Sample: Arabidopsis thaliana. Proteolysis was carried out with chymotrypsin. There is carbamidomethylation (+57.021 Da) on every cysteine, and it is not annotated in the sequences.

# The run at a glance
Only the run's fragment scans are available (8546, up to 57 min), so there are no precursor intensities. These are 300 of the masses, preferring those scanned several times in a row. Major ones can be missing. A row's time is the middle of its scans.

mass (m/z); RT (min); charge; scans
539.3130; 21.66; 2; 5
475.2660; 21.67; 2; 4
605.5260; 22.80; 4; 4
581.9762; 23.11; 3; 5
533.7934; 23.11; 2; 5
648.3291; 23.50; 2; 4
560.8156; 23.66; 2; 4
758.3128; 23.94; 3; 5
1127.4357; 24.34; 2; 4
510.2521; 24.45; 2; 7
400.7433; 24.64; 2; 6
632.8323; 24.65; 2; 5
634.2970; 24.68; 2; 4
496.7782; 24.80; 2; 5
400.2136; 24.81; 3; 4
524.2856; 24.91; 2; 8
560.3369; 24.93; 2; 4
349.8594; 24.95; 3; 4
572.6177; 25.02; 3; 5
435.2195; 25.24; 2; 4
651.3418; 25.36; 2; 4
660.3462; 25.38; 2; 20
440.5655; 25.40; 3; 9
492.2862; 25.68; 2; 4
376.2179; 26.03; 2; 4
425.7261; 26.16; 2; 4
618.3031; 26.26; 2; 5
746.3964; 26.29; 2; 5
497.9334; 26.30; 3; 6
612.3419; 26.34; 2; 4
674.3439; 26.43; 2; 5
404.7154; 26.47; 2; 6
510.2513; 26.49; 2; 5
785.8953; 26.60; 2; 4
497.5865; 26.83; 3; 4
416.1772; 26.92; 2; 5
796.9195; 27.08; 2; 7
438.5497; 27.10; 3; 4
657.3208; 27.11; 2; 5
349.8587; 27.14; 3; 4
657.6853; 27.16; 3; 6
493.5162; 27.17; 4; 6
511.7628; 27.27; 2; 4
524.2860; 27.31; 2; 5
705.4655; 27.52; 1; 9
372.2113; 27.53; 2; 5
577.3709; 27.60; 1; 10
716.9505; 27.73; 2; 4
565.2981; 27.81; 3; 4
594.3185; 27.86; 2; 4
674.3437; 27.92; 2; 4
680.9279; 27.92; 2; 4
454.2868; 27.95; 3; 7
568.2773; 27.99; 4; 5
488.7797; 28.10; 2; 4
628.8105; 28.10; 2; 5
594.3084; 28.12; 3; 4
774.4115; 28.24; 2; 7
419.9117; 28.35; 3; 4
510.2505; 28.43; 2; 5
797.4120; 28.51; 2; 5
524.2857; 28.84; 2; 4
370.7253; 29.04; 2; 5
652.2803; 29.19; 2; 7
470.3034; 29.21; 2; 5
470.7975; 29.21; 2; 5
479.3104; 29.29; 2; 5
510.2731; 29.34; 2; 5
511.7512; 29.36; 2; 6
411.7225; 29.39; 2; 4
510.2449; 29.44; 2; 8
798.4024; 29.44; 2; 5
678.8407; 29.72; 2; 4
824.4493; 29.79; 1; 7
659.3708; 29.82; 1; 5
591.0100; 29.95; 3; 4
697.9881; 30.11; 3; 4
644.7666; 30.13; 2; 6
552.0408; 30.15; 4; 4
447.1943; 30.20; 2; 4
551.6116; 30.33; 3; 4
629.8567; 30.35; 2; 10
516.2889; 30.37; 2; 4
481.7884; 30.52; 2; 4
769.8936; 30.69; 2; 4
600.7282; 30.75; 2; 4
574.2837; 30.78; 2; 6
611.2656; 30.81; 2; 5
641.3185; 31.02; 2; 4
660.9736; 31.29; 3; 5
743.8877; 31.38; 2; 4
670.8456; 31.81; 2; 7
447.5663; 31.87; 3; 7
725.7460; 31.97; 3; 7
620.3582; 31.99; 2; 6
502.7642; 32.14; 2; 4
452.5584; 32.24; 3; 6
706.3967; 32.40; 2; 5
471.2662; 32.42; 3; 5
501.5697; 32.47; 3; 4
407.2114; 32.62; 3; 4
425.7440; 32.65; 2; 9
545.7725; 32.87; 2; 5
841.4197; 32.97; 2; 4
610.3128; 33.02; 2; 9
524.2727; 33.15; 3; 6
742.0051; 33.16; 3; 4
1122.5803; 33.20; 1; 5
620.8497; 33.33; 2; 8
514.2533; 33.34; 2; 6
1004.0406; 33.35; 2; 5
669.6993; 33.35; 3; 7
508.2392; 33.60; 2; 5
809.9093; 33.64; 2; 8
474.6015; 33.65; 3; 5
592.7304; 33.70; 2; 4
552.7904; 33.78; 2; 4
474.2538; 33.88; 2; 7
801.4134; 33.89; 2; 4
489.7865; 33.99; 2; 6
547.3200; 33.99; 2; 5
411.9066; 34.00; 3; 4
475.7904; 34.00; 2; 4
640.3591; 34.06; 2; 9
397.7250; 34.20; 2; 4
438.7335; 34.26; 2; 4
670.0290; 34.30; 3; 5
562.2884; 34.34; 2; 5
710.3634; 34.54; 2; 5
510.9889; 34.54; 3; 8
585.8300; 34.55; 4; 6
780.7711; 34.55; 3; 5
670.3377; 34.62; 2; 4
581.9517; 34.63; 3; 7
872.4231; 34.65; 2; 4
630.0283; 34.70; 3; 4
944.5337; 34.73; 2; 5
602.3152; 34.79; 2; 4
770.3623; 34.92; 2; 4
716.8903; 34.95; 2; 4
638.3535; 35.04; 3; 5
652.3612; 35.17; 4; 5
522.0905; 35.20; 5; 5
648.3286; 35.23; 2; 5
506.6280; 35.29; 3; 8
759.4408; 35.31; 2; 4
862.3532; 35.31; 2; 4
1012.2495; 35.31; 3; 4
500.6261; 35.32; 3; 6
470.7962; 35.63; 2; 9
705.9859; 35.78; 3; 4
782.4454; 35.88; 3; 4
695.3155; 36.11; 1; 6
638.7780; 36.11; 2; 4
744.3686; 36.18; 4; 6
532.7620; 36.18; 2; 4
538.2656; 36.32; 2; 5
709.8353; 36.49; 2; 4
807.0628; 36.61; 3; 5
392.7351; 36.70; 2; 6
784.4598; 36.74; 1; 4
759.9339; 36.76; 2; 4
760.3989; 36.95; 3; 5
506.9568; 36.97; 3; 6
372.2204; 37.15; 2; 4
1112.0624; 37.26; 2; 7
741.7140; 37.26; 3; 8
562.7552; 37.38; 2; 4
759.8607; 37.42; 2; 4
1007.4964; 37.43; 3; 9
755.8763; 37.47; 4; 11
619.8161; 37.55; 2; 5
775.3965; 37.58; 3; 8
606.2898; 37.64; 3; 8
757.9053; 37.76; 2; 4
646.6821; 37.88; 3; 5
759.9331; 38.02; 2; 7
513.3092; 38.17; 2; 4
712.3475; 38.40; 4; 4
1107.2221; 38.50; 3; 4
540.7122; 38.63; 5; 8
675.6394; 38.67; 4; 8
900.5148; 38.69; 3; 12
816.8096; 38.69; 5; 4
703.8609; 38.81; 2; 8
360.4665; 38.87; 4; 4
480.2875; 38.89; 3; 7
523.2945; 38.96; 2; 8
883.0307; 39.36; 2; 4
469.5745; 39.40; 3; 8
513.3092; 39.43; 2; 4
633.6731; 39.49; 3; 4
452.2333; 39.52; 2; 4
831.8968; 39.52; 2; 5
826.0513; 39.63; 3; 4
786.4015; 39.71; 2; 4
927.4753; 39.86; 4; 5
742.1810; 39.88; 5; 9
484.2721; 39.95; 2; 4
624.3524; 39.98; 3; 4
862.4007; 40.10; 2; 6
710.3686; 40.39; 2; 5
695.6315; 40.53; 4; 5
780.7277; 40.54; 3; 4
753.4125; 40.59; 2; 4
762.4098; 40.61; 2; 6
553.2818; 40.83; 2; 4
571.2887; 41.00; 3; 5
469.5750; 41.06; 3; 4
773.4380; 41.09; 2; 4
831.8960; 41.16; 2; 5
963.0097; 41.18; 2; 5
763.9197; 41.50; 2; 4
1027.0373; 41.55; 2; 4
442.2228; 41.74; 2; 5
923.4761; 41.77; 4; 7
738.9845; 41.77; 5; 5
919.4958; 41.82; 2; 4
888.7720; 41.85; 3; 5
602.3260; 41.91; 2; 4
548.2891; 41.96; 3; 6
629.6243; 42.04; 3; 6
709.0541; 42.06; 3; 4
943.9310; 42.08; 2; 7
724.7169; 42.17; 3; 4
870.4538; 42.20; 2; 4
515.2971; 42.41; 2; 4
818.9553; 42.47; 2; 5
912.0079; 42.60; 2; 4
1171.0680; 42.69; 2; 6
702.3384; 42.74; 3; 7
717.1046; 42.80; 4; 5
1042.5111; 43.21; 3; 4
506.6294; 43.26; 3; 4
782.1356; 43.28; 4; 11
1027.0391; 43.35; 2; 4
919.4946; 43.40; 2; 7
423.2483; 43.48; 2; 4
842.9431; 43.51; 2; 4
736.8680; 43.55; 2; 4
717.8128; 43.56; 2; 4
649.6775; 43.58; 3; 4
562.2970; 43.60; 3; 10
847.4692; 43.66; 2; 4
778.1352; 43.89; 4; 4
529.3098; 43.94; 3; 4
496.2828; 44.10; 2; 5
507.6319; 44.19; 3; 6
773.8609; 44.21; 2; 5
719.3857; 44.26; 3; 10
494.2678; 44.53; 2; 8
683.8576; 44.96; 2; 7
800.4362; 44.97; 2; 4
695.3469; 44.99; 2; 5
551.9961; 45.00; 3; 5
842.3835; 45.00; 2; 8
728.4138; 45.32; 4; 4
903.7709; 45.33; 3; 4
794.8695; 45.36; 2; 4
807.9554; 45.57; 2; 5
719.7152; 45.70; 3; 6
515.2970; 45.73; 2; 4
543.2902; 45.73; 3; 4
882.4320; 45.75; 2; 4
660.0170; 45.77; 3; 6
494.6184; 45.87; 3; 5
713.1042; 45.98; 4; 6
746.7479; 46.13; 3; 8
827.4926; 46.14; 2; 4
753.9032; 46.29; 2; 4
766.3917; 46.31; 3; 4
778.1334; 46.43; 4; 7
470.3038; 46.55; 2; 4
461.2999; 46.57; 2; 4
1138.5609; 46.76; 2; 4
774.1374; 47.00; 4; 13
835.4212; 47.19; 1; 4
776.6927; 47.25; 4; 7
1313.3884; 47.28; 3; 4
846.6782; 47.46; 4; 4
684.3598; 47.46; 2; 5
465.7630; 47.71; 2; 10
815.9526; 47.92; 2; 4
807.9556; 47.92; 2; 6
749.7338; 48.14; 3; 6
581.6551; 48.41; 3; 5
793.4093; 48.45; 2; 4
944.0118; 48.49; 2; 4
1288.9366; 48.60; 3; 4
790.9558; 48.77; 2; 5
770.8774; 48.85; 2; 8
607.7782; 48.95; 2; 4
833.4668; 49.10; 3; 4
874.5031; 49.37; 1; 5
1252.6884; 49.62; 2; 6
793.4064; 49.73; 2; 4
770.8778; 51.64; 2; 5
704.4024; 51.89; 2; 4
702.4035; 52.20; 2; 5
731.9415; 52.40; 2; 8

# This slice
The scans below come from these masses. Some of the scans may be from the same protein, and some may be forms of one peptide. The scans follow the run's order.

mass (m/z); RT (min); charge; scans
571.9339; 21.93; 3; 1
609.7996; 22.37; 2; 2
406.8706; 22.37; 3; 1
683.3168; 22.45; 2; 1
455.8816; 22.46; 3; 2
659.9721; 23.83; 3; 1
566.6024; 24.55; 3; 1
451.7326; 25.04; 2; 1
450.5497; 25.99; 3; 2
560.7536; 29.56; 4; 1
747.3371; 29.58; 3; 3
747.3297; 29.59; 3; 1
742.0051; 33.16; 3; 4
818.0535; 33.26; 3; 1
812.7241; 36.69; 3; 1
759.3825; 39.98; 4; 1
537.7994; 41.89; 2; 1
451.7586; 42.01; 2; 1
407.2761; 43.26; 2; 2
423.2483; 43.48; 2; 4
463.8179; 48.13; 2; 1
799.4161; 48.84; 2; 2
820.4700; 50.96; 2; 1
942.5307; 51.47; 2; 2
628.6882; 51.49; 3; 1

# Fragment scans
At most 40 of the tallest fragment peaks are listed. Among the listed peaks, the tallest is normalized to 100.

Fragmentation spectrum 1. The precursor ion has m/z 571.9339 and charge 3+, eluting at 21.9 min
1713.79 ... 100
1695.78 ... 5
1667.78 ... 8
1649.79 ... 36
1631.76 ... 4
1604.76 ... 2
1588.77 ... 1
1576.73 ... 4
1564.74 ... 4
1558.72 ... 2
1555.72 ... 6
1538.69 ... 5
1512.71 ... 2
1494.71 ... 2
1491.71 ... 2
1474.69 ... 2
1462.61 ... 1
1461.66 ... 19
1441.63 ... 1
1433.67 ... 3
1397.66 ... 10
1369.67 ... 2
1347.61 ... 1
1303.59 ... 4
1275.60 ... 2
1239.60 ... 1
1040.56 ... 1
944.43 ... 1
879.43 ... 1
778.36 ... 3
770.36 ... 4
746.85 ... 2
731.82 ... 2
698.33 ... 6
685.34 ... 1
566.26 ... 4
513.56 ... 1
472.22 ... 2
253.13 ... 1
Potential peptides: {"GTPTREEIRCM[Oxidation]NPH": 0.90}
From: Shaggy-related protein kinase eta (ASK7, Q39011)
Explained peaks:
253.13,y2
472.22,y7(2+)
566.26,prec-17(3+)
778.36,y12(2+)
1040.56,b9
1347.61,b11
1397.66,b12-64
1433.67,a12
1441.63,y11-17
1461.66,b12
1491.71,y12-64
1494.71,b13-64
1538.69,y12-17
1555.72,y12
1558.72,b13
1713.79,prec

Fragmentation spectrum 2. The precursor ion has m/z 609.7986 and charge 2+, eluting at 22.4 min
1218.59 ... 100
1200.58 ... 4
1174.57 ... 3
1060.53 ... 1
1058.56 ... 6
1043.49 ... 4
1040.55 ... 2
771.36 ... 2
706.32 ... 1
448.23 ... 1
Potential peptides: {"GTPTREEIRC": 0.90}
From: Shaggy-related protein kinase eta (ASK7, Q39011) (or a close relative)
Explained peaks:
448.23,y3
706.32,y5
771.36,b7
1040.55,b9
1043.49,y8-17
1218.59,prec

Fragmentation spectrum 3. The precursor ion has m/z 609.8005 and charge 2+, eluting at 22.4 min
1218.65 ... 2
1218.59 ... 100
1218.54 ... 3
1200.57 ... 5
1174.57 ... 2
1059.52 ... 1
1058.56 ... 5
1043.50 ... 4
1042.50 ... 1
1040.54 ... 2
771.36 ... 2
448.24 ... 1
Same precursor as scan 2 and at about the same time. Shared peaks include scan 2's b7, b9 and y3.
Potential peptides: {"GTPTREEIRC": 0.60}
From: Shaggy-related protein kinase eta (ASK7, Q39011) (or a close relative), if the peptide is right
Explained peaks:
448.24,y3
771.36,b7
1040.54,b9
1042.50,y8-18
1043.50,y8-17
1218.59,prec

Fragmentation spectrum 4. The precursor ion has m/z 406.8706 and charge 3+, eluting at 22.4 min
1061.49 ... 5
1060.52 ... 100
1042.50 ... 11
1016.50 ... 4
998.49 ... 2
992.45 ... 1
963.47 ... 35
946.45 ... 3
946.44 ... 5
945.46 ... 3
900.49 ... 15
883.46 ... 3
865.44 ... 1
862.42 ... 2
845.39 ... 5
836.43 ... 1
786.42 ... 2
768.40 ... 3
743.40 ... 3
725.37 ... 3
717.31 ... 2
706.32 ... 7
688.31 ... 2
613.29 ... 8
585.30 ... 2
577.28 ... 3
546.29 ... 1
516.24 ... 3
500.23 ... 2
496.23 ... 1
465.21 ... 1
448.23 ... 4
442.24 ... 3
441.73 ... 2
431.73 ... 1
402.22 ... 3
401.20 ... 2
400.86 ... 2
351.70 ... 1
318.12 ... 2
Potential peptides: {"GTPTREEIRC": 0.99}
From: Shaggy-related protein kinase eta (ASK7, Q39011) (or a close relative)
Explained peaks:
318.12,y2-17
400.86,prec-18(3+)
401.20,prec-17(3+)
448.23,y3
577.28,y4
613.29,int(PTREE)
688.31,y5-18
706.32,y5
845.39,y6-17
862.42,y6
945.46,y7-18
946.44,y7-17
963.47,y7
1042.50,y8-18
1060.52,y8

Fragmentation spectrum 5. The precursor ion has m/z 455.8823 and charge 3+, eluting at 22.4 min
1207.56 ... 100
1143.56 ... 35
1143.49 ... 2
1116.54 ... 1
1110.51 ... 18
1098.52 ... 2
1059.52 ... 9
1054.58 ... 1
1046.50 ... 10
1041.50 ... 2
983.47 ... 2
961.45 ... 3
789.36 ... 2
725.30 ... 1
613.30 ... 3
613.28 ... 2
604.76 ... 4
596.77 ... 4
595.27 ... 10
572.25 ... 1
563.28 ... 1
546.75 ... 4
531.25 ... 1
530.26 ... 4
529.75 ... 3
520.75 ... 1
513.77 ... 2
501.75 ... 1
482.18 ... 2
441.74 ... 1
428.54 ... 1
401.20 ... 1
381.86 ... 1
Relative to scan 4, this peptide measures about 147.04 Da heavier. Shifted by that mass: that scan's y3 to 595.27 (y4 here), y7 to 1110.51 (y8 here), y8 to 1207.56 (y9 here).
Potential peptides: {"GTPTREEIRCM[Oxidation]": 0.70}
From: Shaggy-related protein kinase eta (ASK7, Q39011) (or a close relative), if the peptide is right
Explained peaks:
482.18,y3
546.75,y8-18(2+)
595.27,y4
613.30,int(PTREE)
789.36,y6-64
1046.50,y8-64
1110.51,y8
1143.56,y9-64
1207.56,y9

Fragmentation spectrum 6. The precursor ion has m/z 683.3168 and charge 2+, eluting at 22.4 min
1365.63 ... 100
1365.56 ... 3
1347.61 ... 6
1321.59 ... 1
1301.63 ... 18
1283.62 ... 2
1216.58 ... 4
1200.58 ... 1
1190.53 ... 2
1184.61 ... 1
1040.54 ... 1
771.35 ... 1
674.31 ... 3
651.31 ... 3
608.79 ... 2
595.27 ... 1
Compared with scan 2, this peptide measures about 147.04 Da heavier. Shared peaks include scan 2's b7 and b9. Moved by the same mass: scan 2's y3 to 595.27 (y4 here).
Potential peptides: {"GTPTREEIRCM[Oxidation]": 0.90}
From: Shaggy-related protein kinase eta (ASK7, Q39011) (or a close relative)
Explained peaks:
595.27,y4
674.31,prec-18(2+)
771.35,b7
1040.54,b9
1190.53,y9-17
1200.58,b10
1365.63,prec

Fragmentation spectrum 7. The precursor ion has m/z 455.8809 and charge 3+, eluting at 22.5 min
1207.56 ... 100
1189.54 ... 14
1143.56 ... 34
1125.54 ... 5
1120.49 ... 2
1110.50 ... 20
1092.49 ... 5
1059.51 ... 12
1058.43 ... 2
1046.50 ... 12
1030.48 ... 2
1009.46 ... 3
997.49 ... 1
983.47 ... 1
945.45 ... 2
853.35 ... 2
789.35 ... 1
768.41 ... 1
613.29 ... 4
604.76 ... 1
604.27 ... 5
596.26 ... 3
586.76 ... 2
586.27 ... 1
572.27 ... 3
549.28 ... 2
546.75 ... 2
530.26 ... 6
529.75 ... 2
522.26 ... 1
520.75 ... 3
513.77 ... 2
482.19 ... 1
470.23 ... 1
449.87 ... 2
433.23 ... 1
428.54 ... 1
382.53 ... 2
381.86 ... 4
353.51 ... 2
Compared with scan 4, this peptide measures about 147.03 Da heavier. Moved by the same mass: that scan's y6 to 1009.46 (y7 here), y7 to 1110.50 (y8 here), y8 to 1207.56 (y9 here).
Potential peptides: {"GTPTREEIRCM[Oxidation]": 0.98}
From: Shaggy-related protein kinase eta (ASK7, Q39011) (or a close relative)
Explained peaks:
449.87,prec-18(3+)
482.19,y3
546.75,y8-18(2+)
613.29,int(PTREE)
789.35,y6-64
1009.46,y7
1046.50,y8-64
1092.49,y8-18
1110.50,y8
1143.56,y9-64
1189.54,y9-18
1207.56,y9

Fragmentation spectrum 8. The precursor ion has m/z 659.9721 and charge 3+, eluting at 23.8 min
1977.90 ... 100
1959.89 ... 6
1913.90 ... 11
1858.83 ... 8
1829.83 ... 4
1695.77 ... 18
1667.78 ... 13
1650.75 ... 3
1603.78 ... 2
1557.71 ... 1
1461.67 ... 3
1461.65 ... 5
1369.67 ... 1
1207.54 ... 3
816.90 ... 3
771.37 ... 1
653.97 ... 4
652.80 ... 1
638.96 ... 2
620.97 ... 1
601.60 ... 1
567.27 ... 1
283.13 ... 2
Potential peptides: {"GTPTREEIRCM[Oxidation]NPHYT": 0.70}
From: Shaggy-related protein kinase eta (ASK7, Q39011), if the peptide is right
Explained peaks:
283.13,y2
653.97,prec-18(3+)
771.37,b7
1207.54,y9
1461.65,b12
1667.78,a14
1695.77,b14
1858.83,b15
1977.90,prec

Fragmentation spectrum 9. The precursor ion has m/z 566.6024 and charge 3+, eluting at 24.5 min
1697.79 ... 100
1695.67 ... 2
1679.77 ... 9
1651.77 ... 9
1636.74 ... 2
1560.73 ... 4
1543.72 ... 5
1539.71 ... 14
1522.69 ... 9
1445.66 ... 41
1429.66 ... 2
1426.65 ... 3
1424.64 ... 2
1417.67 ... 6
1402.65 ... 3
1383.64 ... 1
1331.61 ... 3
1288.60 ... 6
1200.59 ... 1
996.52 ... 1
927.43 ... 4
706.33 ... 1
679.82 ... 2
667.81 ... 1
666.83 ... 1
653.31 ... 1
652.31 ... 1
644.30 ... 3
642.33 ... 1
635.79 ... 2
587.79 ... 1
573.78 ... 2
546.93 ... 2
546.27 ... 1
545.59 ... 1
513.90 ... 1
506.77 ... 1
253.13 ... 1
Relative to scan 1, the neutral mass is about 15.99 Da lighter. Shared peaks include that scan's y2. Moved by the same mass: scan 1's b11 to 1331.61, b12 to 1445.66, y12 to 1539.71.
Potential peptides: {"GTPTREEIRCMNPH": 0.85}
From: Shaggy-related protein kinase eta (ASK7, Q39011)
Explained peaks:
253.13,y2
642.33,b6
927.43,y7
1200.59,b10
1331.61,b11
1417.67,a12
1424.64,y11-18
1445.66,b12
1522.69,y12-17
1539.71,y12
1697.79,prec

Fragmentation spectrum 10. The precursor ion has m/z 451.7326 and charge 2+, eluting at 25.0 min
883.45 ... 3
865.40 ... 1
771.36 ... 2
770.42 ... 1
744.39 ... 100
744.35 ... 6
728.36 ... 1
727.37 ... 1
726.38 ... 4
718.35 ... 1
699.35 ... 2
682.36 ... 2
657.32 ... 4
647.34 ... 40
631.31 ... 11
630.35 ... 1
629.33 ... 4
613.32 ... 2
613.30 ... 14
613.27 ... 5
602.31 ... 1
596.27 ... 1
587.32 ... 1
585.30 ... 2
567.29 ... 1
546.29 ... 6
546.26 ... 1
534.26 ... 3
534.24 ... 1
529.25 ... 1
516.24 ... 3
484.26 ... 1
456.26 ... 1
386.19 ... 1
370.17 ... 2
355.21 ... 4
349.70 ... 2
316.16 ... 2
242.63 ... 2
Compared with scan 4, this peptide measures about 316.14 Da lighter. Shifted by that mass: that scan's y6 to 546.29 (y4 here), y7 to 647.34 (y5 here), y8 to 744.39 (y6 here).
Potential peptides: {"GTPTREEI": 0.99}
From: Shaggy-related protein kinase eta (ASK7, Q39011) (or a close relative)
Explained peaks:
355.21,int(PTR)
386.19,b7(2+)
456.26,int(TPTR)
484.26,int(PTRE)
516.24,int(TREE)
546.29,y4
613.30,int(PTREE)
629.33,y5-18
647.34,y5
726.38,y6-18
744.39,y6
771.36,b7

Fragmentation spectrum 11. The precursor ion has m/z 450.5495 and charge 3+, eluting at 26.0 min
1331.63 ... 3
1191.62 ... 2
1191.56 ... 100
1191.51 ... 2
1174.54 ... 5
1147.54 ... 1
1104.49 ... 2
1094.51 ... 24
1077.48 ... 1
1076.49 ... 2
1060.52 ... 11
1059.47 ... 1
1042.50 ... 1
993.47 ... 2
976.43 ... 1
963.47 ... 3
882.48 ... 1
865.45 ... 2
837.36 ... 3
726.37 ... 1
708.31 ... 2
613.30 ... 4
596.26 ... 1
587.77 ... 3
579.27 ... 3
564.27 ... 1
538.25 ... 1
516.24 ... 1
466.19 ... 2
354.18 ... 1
Against scan 7, this peptide measures about 15.99 Da lighter. Moved by the same mass: that scan's y3 to 466.19, y7 to 993.47, y8 to 1094.51, y9 to 1191.56.
Potential peptides: {"GTPTREEIRCM": 0.99}
From: Shaggy-related protein kinase eta (ASK7, Q39011) (or a close relative)
Explained peaks:
466.19,y3
516.24,int(TREE)
579.27,y4
587.77,y9-17(2+)
613.30,int(PTREE)
708.31,y5
726.37,int(PTREEI)
837.36,y6
976.43,y7-17
993.47,y7
1076.49,y8-18
1077.48,y8-17
1094.51,y8
1174.54,y9-17
1191.56,y9

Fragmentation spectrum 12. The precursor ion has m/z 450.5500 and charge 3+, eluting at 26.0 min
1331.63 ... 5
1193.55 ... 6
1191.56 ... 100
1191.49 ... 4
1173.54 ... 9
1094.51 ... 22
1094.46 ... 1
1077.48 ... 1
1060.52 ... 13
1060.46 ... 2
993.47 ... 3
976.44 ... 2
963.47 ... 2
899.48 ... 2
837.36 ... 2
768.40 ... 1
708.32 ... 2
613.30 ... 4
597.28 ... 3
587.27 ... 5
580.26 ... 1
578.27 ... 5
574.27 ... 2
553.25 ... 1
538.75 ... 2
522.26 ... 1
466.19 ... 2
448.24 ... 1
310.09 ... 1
The same precursor as scan 11 and at about the same time. Shared peaks include that scan's y3, y5, y6, y7, y8 and y9.
Potential peptides: {"GTPTREEIRCM": 0.99}
From: Shaggy-related protein kinase eta (ASK7, Q39011) (or a close relative)
Explained peaks:
310.09,y2
466.19,y3
538.75,y8-18(2+)
587.27,y9-18(2+)
613.30,int(PTREE)
708.32,y5
837.36,y6
976.44,y7-17
993.47,y7
1077.48,y8-17
1094.51,y8
1173.54,y9-18
1191.56,y9

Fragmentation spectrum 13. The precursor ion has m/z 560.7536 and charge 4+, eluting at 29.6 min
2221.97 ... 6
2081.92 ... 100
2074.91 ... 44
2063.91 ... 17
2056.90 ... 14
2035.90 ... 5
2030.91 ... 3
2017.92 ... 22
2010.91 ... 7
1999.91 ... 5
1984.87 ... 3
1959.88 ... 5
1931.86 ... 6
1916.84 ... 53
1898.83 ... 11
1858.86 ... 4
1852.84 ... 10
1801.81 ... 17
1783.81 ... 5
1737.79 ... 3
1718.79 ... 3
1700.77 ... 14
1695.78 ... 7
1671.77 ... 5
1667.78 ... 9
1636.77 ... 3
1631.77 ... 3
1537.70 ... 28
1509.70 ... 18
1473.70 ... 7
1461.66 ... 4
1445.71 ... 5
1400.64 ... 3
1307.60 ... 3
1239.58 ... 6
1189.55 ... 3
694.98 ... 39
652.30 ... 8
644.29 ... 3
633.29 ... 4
Potential peptides: {"GTPTREEIRCM[Oxidation]NPHYTDF": 0.90}
From: Shaggy-related protein kinase eta (ASK7, Q39011)
Explained peaks:
1461.66,b12
1631.77,b14-64
1667.78,a14
1695.78,b14
1959.88,b16
1984.87,y15
2010.91,b17-64
2017.92,y16-64
2056.90,b17-18
2063.91,y16-18
2074.91,b17
2081.92,y16

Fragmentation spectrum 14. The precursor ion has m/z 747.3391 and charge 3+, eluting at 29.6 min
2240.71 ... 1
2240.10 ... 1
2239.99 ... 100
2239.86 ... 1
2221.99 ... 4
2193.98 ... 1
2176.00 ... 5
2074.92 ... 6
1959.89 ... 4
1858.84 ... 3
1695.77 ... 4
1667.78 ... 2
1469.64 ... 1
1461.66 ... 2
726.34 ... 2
Same neutral mass as scan 13, at another charge and at about the same time. Recurring here: scan 13's b12, b14, b16 and b17.
Potential peptides: {"GTPTREEIRCM[Oxidation]NPHYTDF": 0.90}
From: Shaggy-related protein kinase eta (ASK7, Q39011)
Explained peaks:
1461.66,b12
1469.64,y11
1667.78,a14
1695.77,b14
1858.84,b15
1959.89,b16
2074.92,b17
2239.99,prec

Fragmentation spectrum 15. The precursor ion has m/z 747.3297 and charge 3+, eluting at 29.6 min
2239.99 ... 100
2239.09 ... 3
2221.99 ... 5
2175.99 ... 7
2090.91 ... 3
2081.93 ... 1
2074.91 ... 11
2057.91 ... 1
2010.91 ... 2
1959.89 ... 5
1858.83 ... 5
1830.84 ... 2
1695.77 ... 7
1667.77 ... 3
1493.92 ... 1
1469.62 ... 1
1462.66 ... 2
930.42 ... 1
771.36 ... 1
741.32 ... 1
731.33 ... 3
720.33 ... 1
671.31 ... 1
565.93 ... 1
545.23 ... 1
Same neutral mass as scan 13, at another charge and at about the same time. The peaks in common include scan 13's b14, b16, b17 and y16.
Potential peptides: {"GTPTREEIRCM[Oxidation]NPHYTDF": 0.90}
From: Shaggy-related protein kinase eta (ASK7, Q39011)
Explained peaks:
545.23,y4
731.33,b12(2+)
741.32,prec-18(3+)
771.36,b7
1469.62,y11
1667.77,a14
1695.77,b14
1830.84,a15
1858.83,b15
1959.89,b16
2010.91,b17-64
2057.91,b17-17
2074.91,b17
2081.93,y16
2239.99,prec

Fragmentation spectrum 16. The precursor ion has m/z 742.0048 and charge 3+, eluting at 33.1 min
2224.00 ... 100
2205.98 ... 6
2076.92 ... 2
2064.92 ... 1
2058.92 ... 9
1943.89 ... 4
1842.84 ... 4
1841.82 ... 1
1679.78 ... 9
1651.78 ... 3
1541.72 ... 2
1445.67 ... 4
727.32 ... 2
Relative to scan 15, this peptide measures about 15.97 Da lighter. Moved by the same mass: that scan's b14 to 1679.78, b15 to 1842.84, b16 to 1943.89, b17 to 2058.92.
Potential peptides: {"GTPTREEIRCMNPHYTDF": 0.90}
From: Shaggy-related protein kinase eta (ASK7, Q39011)
Explained peaks:
727.32,y11(2+)
1445.67,b12
1651.78,a14
1679.78,b14
1842.84,b15
1943.89,b16
2058.92,b17
2224.00,prec

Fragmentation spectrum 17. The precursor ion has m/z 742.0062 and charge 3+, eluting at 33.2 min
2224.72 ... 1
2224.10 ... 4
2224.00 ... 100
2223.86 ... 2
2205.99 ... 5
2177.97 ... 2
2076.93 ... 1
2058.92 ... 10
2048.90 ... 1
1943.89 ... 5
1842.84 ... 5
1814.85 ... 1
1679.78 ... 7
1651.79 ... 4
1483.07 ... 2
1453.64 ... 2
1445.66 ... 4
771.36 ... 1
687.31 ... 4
Same precursor as scan 16 and at about the same time. Shared peaks include that scan's b12, b14, b15, b16 and b17.
Potential peptides: {"GTPTREEIRCMNPHYTDF": 0.90}
From: Shaggy-related protein kinase eta (ASK7, Q39011)
Explained peaks:
771.36,b7
1445.66,b12
1453.64,y11
1651.79,a14
1679.78,b14
1814.85,a15
1842.84,b15
1943.89,b16
2048.90,y16-17
2058.92,b17
2224.00,prec

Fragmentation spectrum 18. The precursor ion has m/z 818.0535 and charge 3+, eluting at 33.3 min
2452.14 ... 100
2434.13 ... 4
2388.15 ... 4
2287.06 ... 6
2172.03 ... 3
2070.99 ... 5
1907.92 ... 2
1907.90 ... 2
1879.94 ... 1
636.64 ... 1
Potential peptides: {"VLGTPTREEIRCM[Oxidation]NPHYTDF": 0.35}
From: Shaggy-related protein kinase eta (ASK7, Q39011), if the peptide is right
Explained peaks:
1907.92,b16
2070.99,b17
2172.03,b18
2287.06,b19
2452.14,prec

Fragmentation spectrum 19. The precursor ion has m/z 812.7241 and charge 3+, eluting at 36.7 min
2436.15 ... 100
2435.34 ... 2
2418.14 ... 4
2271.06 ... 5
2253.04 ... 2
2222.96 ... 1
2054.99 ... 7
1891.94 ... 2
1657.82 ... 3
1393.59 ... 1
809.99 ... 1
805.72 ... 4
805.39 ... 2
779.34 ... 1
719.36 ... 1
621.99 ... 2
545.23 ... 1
Relative to scan 17, this peptide measures about 212.15 Da heavier. Shifted by that mass: scan 17's b12 to 1657.82 (b14 here), b14 to 1891.94 (b16 here), b15 to 2054.99 (b17 here), b17 to 2271.06 (b19 here).
Potential peptides: {"VLGTPTREEIRCMNPHYTDF": 0.60}
From: Shaggy-related protein kinase eta (ASK7, Q39011), if the peptide is right
Explained peaks:
779.34,y6
1657.82,b14
1891.94,b16
2054.99,b17
2253.04,b19-18
2271.06,b19
2436.15,prec

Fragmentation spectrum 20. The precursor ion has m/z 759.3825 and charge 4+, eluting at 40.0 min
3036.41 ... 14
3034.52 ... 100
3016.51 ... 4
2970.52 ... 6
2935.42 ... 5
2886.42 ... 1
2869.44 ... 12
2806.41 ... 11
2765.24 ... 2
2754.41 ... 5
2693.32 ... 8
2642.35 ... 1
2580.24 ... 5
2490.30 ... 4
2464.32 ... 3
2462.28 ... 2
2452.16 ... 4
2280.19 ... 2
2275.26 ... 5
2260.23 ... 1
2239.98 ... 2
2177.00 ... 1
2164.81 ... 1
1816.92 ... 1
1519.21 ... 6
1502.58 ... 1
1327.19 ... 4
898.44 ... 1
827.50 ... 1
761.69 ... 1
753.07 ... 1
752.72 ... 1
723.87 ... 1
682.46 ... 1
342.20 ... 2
Compared with scan 14, this peptide measures about 794.51 Da heavier. Shifted by that mass: scan 14's b14 to 2490.30 (b21 here), b16 to 2754.41 (b23 here), b17 to 2869.44 (b24 here).
Potential peptides: {"VEIIKVLGTPTREEIRCM[Oxidation]NPHYTDF": 0.98}
From: Shaggy-related protein kinase eta (ASK7, Q39011)
Explained peaks:
342.20,b3
682.46,b6
898.44,y22(3+)
1327.19,b22(2+)
2239.98,y18
2452.16,y20
2490.30,b21
2580.24,y21
2693.32,y22
2754.41,b23
2806.41,y23
2869.44,b24
2935.42,y24
3034.52,prec

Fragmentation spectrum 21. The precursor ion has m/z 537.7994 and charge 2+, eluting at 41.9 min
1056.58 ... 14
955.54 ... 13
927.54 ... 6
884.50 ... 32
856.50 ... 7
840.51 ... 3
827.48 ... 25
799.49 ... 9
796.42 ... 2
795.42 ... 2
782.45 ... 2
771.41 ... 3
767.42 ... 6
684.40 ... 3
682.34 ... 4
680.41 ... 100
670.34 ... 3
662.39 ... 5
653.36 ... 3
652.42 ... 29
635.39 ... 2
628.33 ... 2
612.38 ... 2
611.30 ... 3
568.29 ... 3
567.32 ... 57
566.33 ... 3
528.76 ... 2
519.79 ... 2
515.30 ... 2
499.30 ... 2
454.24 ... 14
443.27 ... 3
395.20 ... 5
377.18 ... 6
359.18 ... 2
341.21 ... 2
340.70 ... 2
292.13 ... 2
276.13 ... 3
Potential peptides: {"RAPELIFGAT": 0.99}
From: Shaggy-related protein kinase eta (ASK7, Q39011) (or a close relative)
Explained peaks:
276.13,int(FGA)
377.18,y4-18
395.20,y4
454.24,b4
567.32,b5
652.42,a6
662.39,b6-18
680.41,b6
799.49,a7
827.48,b7
856.50,a8
884.50,b8
927.54,a9
955.54,b9

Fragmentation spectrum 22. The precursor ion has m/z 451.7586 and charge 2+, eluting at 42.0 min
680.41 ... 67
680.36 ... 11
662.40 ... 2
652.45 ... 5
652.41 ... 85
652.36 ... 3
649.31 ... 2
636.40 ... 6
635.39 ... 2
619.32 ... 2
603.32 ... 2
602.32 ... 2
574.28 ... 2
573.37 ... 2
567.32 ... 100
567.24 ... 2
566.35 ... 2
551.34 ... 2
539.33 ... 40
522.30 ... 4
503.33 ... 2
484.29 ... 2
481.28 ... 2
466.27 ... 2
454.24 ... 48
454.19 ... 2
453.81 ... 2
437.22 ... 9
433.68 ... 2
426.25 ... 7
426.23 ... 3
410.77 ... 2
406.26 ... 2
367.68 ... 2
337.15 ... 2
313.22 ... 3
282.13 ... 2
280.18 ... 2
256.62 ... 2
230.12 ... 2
Relative to scan 21, the neutral mass is about 172.08 Da lighter. The peaks in common include that scan's b4, b5 and b6.
Potential peptides: {"RAPELIFG": 0.55}
From: Shaggy-related protein kinase eta (ASK7, Q39011) (or a close relative), if the peptide is right
Explained peaks:
426.25,a4
437.22,b4-17
454.24,b4
539.33,a5
567.32,b5
652.41,a6
662.40,b6-18
680.41,b6

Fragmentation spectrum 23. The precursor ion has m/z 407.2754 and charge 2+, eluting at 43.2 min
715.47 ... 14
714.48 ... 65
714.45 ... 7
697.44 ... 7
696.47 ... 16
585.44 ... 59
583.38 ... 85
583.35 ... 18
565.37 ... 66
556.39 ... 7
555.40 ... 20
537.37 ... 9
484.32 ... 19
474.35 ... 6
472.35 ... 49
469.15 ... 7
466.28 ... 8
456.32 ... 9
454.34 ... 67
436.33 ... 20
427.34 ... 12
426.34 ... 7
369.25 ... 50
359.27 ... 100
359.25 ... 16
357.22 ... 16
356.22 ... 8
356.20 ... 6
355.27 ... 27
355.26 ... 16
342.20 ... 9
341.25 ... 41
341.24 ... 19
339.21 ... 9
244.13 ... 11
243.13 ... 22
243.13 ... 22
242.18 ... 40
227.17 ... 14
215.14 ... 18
Compared with scan 20, this peptide measures about 2220.96 Da lighter. Shared peaks include that scan's b3. Moved by the same mass: scan 20's y21 to 359.27 (y3 here), y22 to 472.35 (y4 here), y23 to 585.44 (y5 here).
Potential peptides: {"VEIIKVL": 0.99}
From: Shaggy-related protein kinase eta (ASK7, Q39011) (or a close relative)
Explained peaks:
215.14,int(EI-28)
242.18,int(IK)
243.13,int(EI)
341.25,y3-18
342.20,b3
355.27,int(IIK)
356.22,int(EII)
359.27,y3
454.34,y4-18
472.35,y4
484.32,int(EIIK)
565.37,b5-18
583.38,b5
585.44,y5
696.47,y6-18
697.44,y6-17
714.48,y6

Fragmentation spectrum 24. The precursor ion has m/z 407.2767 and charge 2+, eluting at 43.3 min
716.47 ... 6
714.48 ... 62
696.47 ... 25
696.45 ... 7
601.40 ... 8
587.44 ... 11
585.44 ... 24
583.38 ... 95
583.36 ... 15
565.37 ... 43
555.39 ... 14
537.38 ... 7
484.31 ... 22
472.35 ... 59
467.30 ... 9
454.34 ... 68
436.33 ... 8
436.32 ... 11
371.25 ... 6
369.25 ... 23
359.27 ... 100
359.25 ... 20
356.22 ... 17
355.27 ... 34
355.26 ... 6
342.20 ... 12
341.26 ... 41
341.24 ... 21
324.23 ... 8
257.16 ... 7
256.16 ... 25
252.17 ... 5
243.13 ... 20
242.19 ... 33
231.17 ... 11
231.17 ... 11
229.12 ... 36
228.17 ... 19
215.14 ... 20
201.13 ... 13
Same precursor as scan 23 and at about the same time. The peaks in common include that scan's b3, b5, y3, y4, y5 and y6.
Potential peptides: {"VEIIKVL": 0.99}
From: Shaggy-related protein kinase eta (ASK7, Q39011) (or a close relative)
Explained peaks:
201.13,a2
215.14,int(EI-28)
228.17,y4-17(2+)
229.12,b2
231.17,y2
242.19,int(IK)
243.13,int(EI)
341.26,y3-18
342.20,b3
355.27,int(IIK)
356.22,int(EII)
359.27,y3
454.34,y4-18
472.35,y4
484.31,int(EIIK)
555.39,a5
565.37,b5-18
583.38,b5
585.44,y5
696.47,y6-18
714.48,y6

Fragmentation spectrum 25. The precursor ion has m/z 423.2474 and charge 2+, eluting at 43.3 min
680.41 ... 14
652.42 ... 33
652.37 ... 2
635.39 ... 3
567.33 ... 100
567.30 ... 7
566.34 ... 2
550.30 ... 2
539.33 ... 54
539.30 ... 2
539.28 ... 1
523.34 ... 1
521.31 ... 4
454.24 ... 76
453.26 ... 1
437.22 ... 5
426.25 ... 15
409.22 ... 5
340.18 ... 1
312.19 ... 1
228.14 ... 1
Compared with scan 21, the neutral mass is about 229.10 Da lighter. The peaks in common include scan 21's b4, b5 and b6.
Potential peptides: {"RAPELIF": 0.98}
From: Shaggy-related protein kinase eta (ASK7, Q39011) (or a close relative)
Explained peaks:
228.14,b2
340.18,int(PEL)
426.25,a4
437.22,b4-17
454.24,b4
539.33,a5
550.30,b5-17
567.33,b5
652.42,a6
680.41,b6

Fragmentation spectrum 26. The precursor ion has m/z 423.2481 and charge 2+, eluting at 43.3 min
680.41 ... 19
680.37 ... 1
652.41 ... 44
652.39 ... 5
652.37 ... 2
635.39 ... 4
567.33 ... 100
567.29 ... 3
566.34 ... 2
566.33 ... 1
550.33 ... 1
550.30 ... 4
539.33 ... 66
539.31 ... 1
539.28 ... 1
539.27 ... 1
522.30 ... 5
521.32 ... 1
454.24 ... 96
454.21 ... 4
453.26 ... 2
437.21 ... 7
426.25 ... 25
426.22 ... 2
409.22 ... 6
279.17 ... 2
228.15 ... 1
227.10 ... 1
Same precursor as scan 25 and at about the same time. Shared peaks include scan 25's b2, b4, b5 and b6.
Potential peptides: {"RAPELIF": 0.98}
From: Shaggy-related protein kinase eta (ASK7, Q39011) (or a close relative)
Explained peaks:
227.10,int(PE)
228.15,b2
279.17,y2
426.25,a4
437.21,b4-17
454.24,b4
539.33,a5
550.30,b5-17
567.33,b5
652.41,a6
680.41,b6

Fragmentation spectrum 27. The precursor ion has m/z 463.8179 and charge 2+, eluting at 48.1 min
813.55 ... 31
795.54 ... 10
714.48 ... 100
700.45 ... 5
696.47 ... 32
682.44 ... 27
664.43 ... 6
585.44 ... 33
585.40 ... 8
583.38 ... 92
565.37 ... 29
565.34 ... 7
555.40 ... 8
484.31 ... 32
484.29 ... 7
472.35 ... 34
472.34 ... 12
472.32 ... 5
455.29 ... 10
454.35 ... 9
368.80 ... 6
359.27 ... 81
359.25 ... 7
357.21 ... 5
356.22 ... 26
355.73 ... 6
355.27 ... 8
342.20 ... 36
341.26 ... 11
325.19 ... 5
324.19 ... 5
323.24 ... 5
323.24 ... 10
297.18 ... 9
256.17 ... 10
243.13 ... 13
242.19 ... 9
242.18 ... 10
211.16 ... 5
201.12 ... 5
Relative to scan 24, the neutral mass is about 113.08 Da heavier. Recurring here: that scan's y3, y4, y5 and y6. Moved by the same mass: that scan's b2 to 342.20 (b3 here), b3 to 455.29 (b4 here), b5 to 696.47 (b6 here).
Potential peptides: {"LVEIIKVL": 0.99}
From: Shaggy-related protein kinase eta (ASK7, Q39011) (or a close relative)
Explained peaks:
242.19,int(IK)
243.13,int(EI)
324.19,b3-18
341.26,y3-18
342.20,b3
356.22,int(EII)
359.27,y3
455.29,b4
472.35,y4
484.31,int(EIIK)
585.44,y5
696.47,b6
714.48,y6
795.54,b7
813.55,y7

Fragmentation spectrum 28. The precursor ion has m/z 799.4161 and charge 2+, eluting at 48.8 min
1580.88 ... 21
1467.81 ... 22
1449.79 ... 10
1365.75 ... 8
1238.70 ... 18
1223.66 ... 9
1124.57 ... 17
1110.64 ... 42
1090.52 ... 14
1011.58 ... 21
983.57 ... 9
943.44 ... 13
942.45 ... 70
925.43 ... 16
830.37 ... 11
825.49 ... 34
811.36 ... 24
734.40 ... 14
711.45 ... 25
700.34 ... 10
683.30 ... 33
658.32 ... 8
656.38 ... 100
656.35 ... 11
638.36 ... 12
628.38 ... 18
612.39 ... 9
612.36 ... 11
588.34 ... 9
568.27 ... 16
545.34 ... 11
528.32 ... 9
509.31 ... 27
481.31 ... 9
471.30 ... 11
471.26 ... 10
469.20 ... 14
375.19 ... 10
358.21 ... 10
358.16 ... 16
Potential peptides: {"LGQPLFPGENAVDQL": 0.90}
From: Shaggy-related protein kinase eta (ASK7, Q39011)
Explained peaks:
358.16,y3-17
358.21,int(PLF)
375.19,y3
469.20,int(PGENA)
481.31,a5
509.31,b5
568.27,int(PGENAV)
656.38,b6
925.43,y9-17
942.45,y9
1124.57,b11
1223.66,b12
Apparently also in the isolation window: ARVTALVNWVQQTL, 2+, precursor 799.96. Ions: y5 588.34, b6 612.39, b7 711.45, b8 825.49, b9 1011.58, b10 1110.64, b11 1238.70, b13 1467.81

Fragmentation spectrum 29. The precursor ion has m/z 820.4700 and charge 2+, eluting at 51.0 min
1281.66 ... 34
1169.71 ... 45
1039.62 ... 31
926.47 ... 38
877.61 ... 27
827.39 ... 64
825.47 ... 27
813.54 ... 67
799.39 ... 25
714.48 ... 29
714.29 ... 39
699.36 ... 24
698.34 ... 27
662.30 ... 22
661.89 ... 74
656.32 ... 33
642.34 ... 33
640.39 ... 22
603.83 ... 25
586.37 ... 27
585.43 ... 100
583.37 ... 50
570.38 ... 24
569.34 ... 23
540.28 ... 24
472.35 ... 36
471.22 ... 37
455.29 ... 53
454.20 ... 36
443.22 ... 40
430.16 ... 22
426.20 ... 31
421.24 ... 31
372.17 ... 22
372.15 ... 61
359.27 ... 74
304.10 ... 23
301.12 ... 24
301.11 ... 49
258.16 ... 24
Against scan 27, this peptide measures about 713.30 Da heavier. Recurring here: scan 27's y3, y4, y5, y6 and y7.
Potential peptides: {"GENAVDQLVEIIKVL": 0.99}
From: Shaggy-related protein kinase eta (ASK7, Q39011)
Explained peaks:
301.12,b3
359.27,y3
372.15,b4
443.22,a5
454.20,b5-17
471.22,b5
472.35,y4
585.43,y5
661.89,y12-17(2+)
714.48,y6
813.54,y7
827.39,b8
926.47,b9
1169.71,y10
1281.66,b12

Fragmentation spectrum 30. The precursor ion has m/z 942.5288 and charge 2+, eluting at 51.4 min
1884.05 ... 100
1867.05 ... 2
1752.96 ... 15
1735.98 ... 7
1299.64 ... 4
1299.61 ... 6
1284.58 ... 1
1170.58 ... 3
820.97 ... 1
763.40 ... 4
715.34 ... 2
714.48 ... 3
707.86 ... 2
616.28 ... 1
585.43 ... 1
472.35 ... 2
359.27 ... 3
Compared with scan 29, this peptide measures about 244.12 Da heavier. The peaks in common include that scan's y3, y4, y5 and y6. Moved by the same mass: that scan's b4 to 616.28 (b6 here), b5 to 715.34 (b7 here), b9 to 1170.58 (b11 here).
Potential peptides: {"FPGENAVDQLVEIIKVL": 0.90}
From: Shaggy-related protein kinase eta (ASK7, Q39011)
Explained peaks:
359.27,y3
472.35,y4
585.43,y5
616.28,b6
714.48,y6
715.34,b7
1170.58,b11
1299.61,b12
1752.96,b16
1884.05,prec

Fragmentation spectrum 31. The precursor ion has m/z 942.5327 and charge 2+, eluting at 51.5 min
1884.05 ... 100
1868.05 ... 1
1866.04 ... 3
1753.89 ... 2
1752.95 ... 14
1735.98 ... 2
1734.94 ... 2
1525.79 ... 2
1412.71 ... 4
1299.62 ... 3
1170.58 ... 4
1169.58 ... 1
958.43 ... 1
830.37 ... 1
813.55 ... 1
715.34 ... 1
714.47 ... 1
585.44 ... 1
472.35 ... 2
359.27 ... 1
The same precursor as scan 30 and at about the same time. Shared peaks include scan 30's b7, b11, b12, b16, y3, y4, y5 and y6.
Potential peptides: {"FPGENAVDQLVEIIKVL": 0.98}
From: Shaggy-related protein kinase eta (ASK7, Q39011)
Explained peaks:
359.27,y3
472.35,y4
585.44,y5
714.47,y6
715.34,b7
813.55,y7
830.37,b8
958.43,b9
1170.58,b11
1299.62,b12
1412.71,b13
1525.79,b14
1734.94,b16-18
1752.95,b16
1884.05,prec

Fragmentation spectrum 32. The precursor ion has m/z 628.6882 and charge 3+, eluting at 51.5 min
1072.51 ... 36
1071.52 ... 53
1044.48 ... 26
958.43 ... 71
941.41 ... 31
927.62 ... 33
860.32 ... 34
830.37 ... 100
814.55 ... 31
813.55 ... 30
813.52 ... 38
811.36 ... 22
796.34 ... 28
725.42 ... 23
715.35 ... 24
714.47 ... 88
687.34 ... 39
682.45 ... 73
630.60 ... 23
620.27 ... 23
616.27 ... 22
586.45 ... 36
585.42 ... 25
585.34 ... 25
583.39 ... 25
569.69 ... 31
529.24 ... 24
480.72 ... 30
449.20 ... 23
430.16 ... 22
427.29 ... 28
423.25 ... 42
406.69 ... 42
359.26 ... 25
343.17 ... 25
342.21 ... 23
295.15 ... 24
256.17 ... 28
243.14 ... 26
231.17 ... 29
The same neutral mass as scan 30, at another charge and at about the same time. Shared peaks include that scan's b6, b7, y3, y5 and y6.
Potential peptides: {"FPGENAVDQLVEIIKVL": 0.99}
From: Shaggy-related protein kinase eta (ASK7, Q39011)
Explained peaks:
231.17,y2
359.26,y3
585.42,y5
616.27,b6
714.47,y6
715.35,b7
813.55,y7
814.55,y7 iso1
830.37,b8
941.41,b9-17
958.43,b9
1071.52,b10

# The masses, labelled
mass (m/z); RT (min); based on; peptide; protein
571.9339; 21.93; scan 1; GTPTREEIRCM[Oxidation]NPH; ASK7
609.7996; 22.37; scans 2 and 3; GTPTREEIRC; ASK7 (or a close relative)
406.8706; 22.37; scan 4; GTPTREEIRC; ASK7 (or a close relative)
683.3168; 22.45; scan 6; GTPTREEIRCM[Oxidation]; ASK7 (or a close relative)
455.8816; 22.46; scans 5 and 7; GTPTREEIRCM[Oxidation]; ASK7 (or a close relative)
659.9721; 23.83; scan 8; GTPTREEIRCM[Oxidation]NPHYT (uncertain); ASK7, if the peptide is right
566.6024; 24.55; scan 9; GTPTREEIRCMNPH; ASK7
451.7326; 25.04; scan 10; GTPTREEI; ASK7 (or a close relative)
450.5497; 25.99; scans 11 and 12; GTPTREEIRCM; ASK7 (or a close relative)
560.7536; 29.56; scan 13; GTPTREEIRCM[Oxidation]NPHYTDF; ASK7
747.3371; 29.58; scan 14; GTPTREEIRCM[Oxidation]NPHYTDF; ASK7
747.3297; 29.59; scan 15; GTPTREEIRCM[Oxidation]NPHYTDF; ASK7
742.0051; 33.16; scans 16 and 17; GTPTREEIRCMNPHYTDF; ASK7
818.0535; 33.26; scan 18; VLGTPTREEIRCM[Oxidation]NPHYTDF (only a guess); ASK7, if the peptide is right
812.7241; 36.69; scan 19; VLGTPTREEIRCMNPHYTDF (uncertain); ASK7, if the peptide is right
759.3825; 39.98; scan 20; VEIIKVLGTPTREEIRCM[Oxidation]NPHYTDF; ASK7
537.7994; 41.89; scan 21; RAPELIFGAT; ASK7 (or a close relative)
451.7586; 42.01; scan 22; RAPELIFG (uncertain); ASK7 (or a close relative), if the peptide is right
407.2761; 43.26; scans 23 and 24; VEIIKVL; ASK7 (or a close relative)
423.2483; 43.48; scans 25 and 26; RAPELIF; ASK7 (or a close relative)
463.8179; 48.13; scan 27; LVEIIKVL; ASK7 (or a close relative)
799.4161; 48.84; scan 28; LGQPLFPGENAVDQL; ASK7
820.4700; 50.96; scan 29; GENAVDQLVEIIKVL; ASK7
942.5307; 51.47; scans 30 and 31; FPGENAVDQLVEIIKVL; ASK7
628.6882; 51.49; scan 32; FPGENAVDQLVEIIKVL; ASK7

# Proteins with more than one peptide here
- Scans 1, 2, 4, 6, 7, 9, 10, 11, 12, 13, 14, 15, 16, 17, 20, 21, 23, 24, 25, 26, 27, 28, 29, 30, 31 and 32: 13 peptides of Shaggy-related protein kinase eta (ASK7, Q39011). These scans cover residues 207-216 and 236-275 of its 380 residues. 7 of the peptides could also come from a close relative. Scans 3, 5, 8, 18, 19 and 22 may belong here too.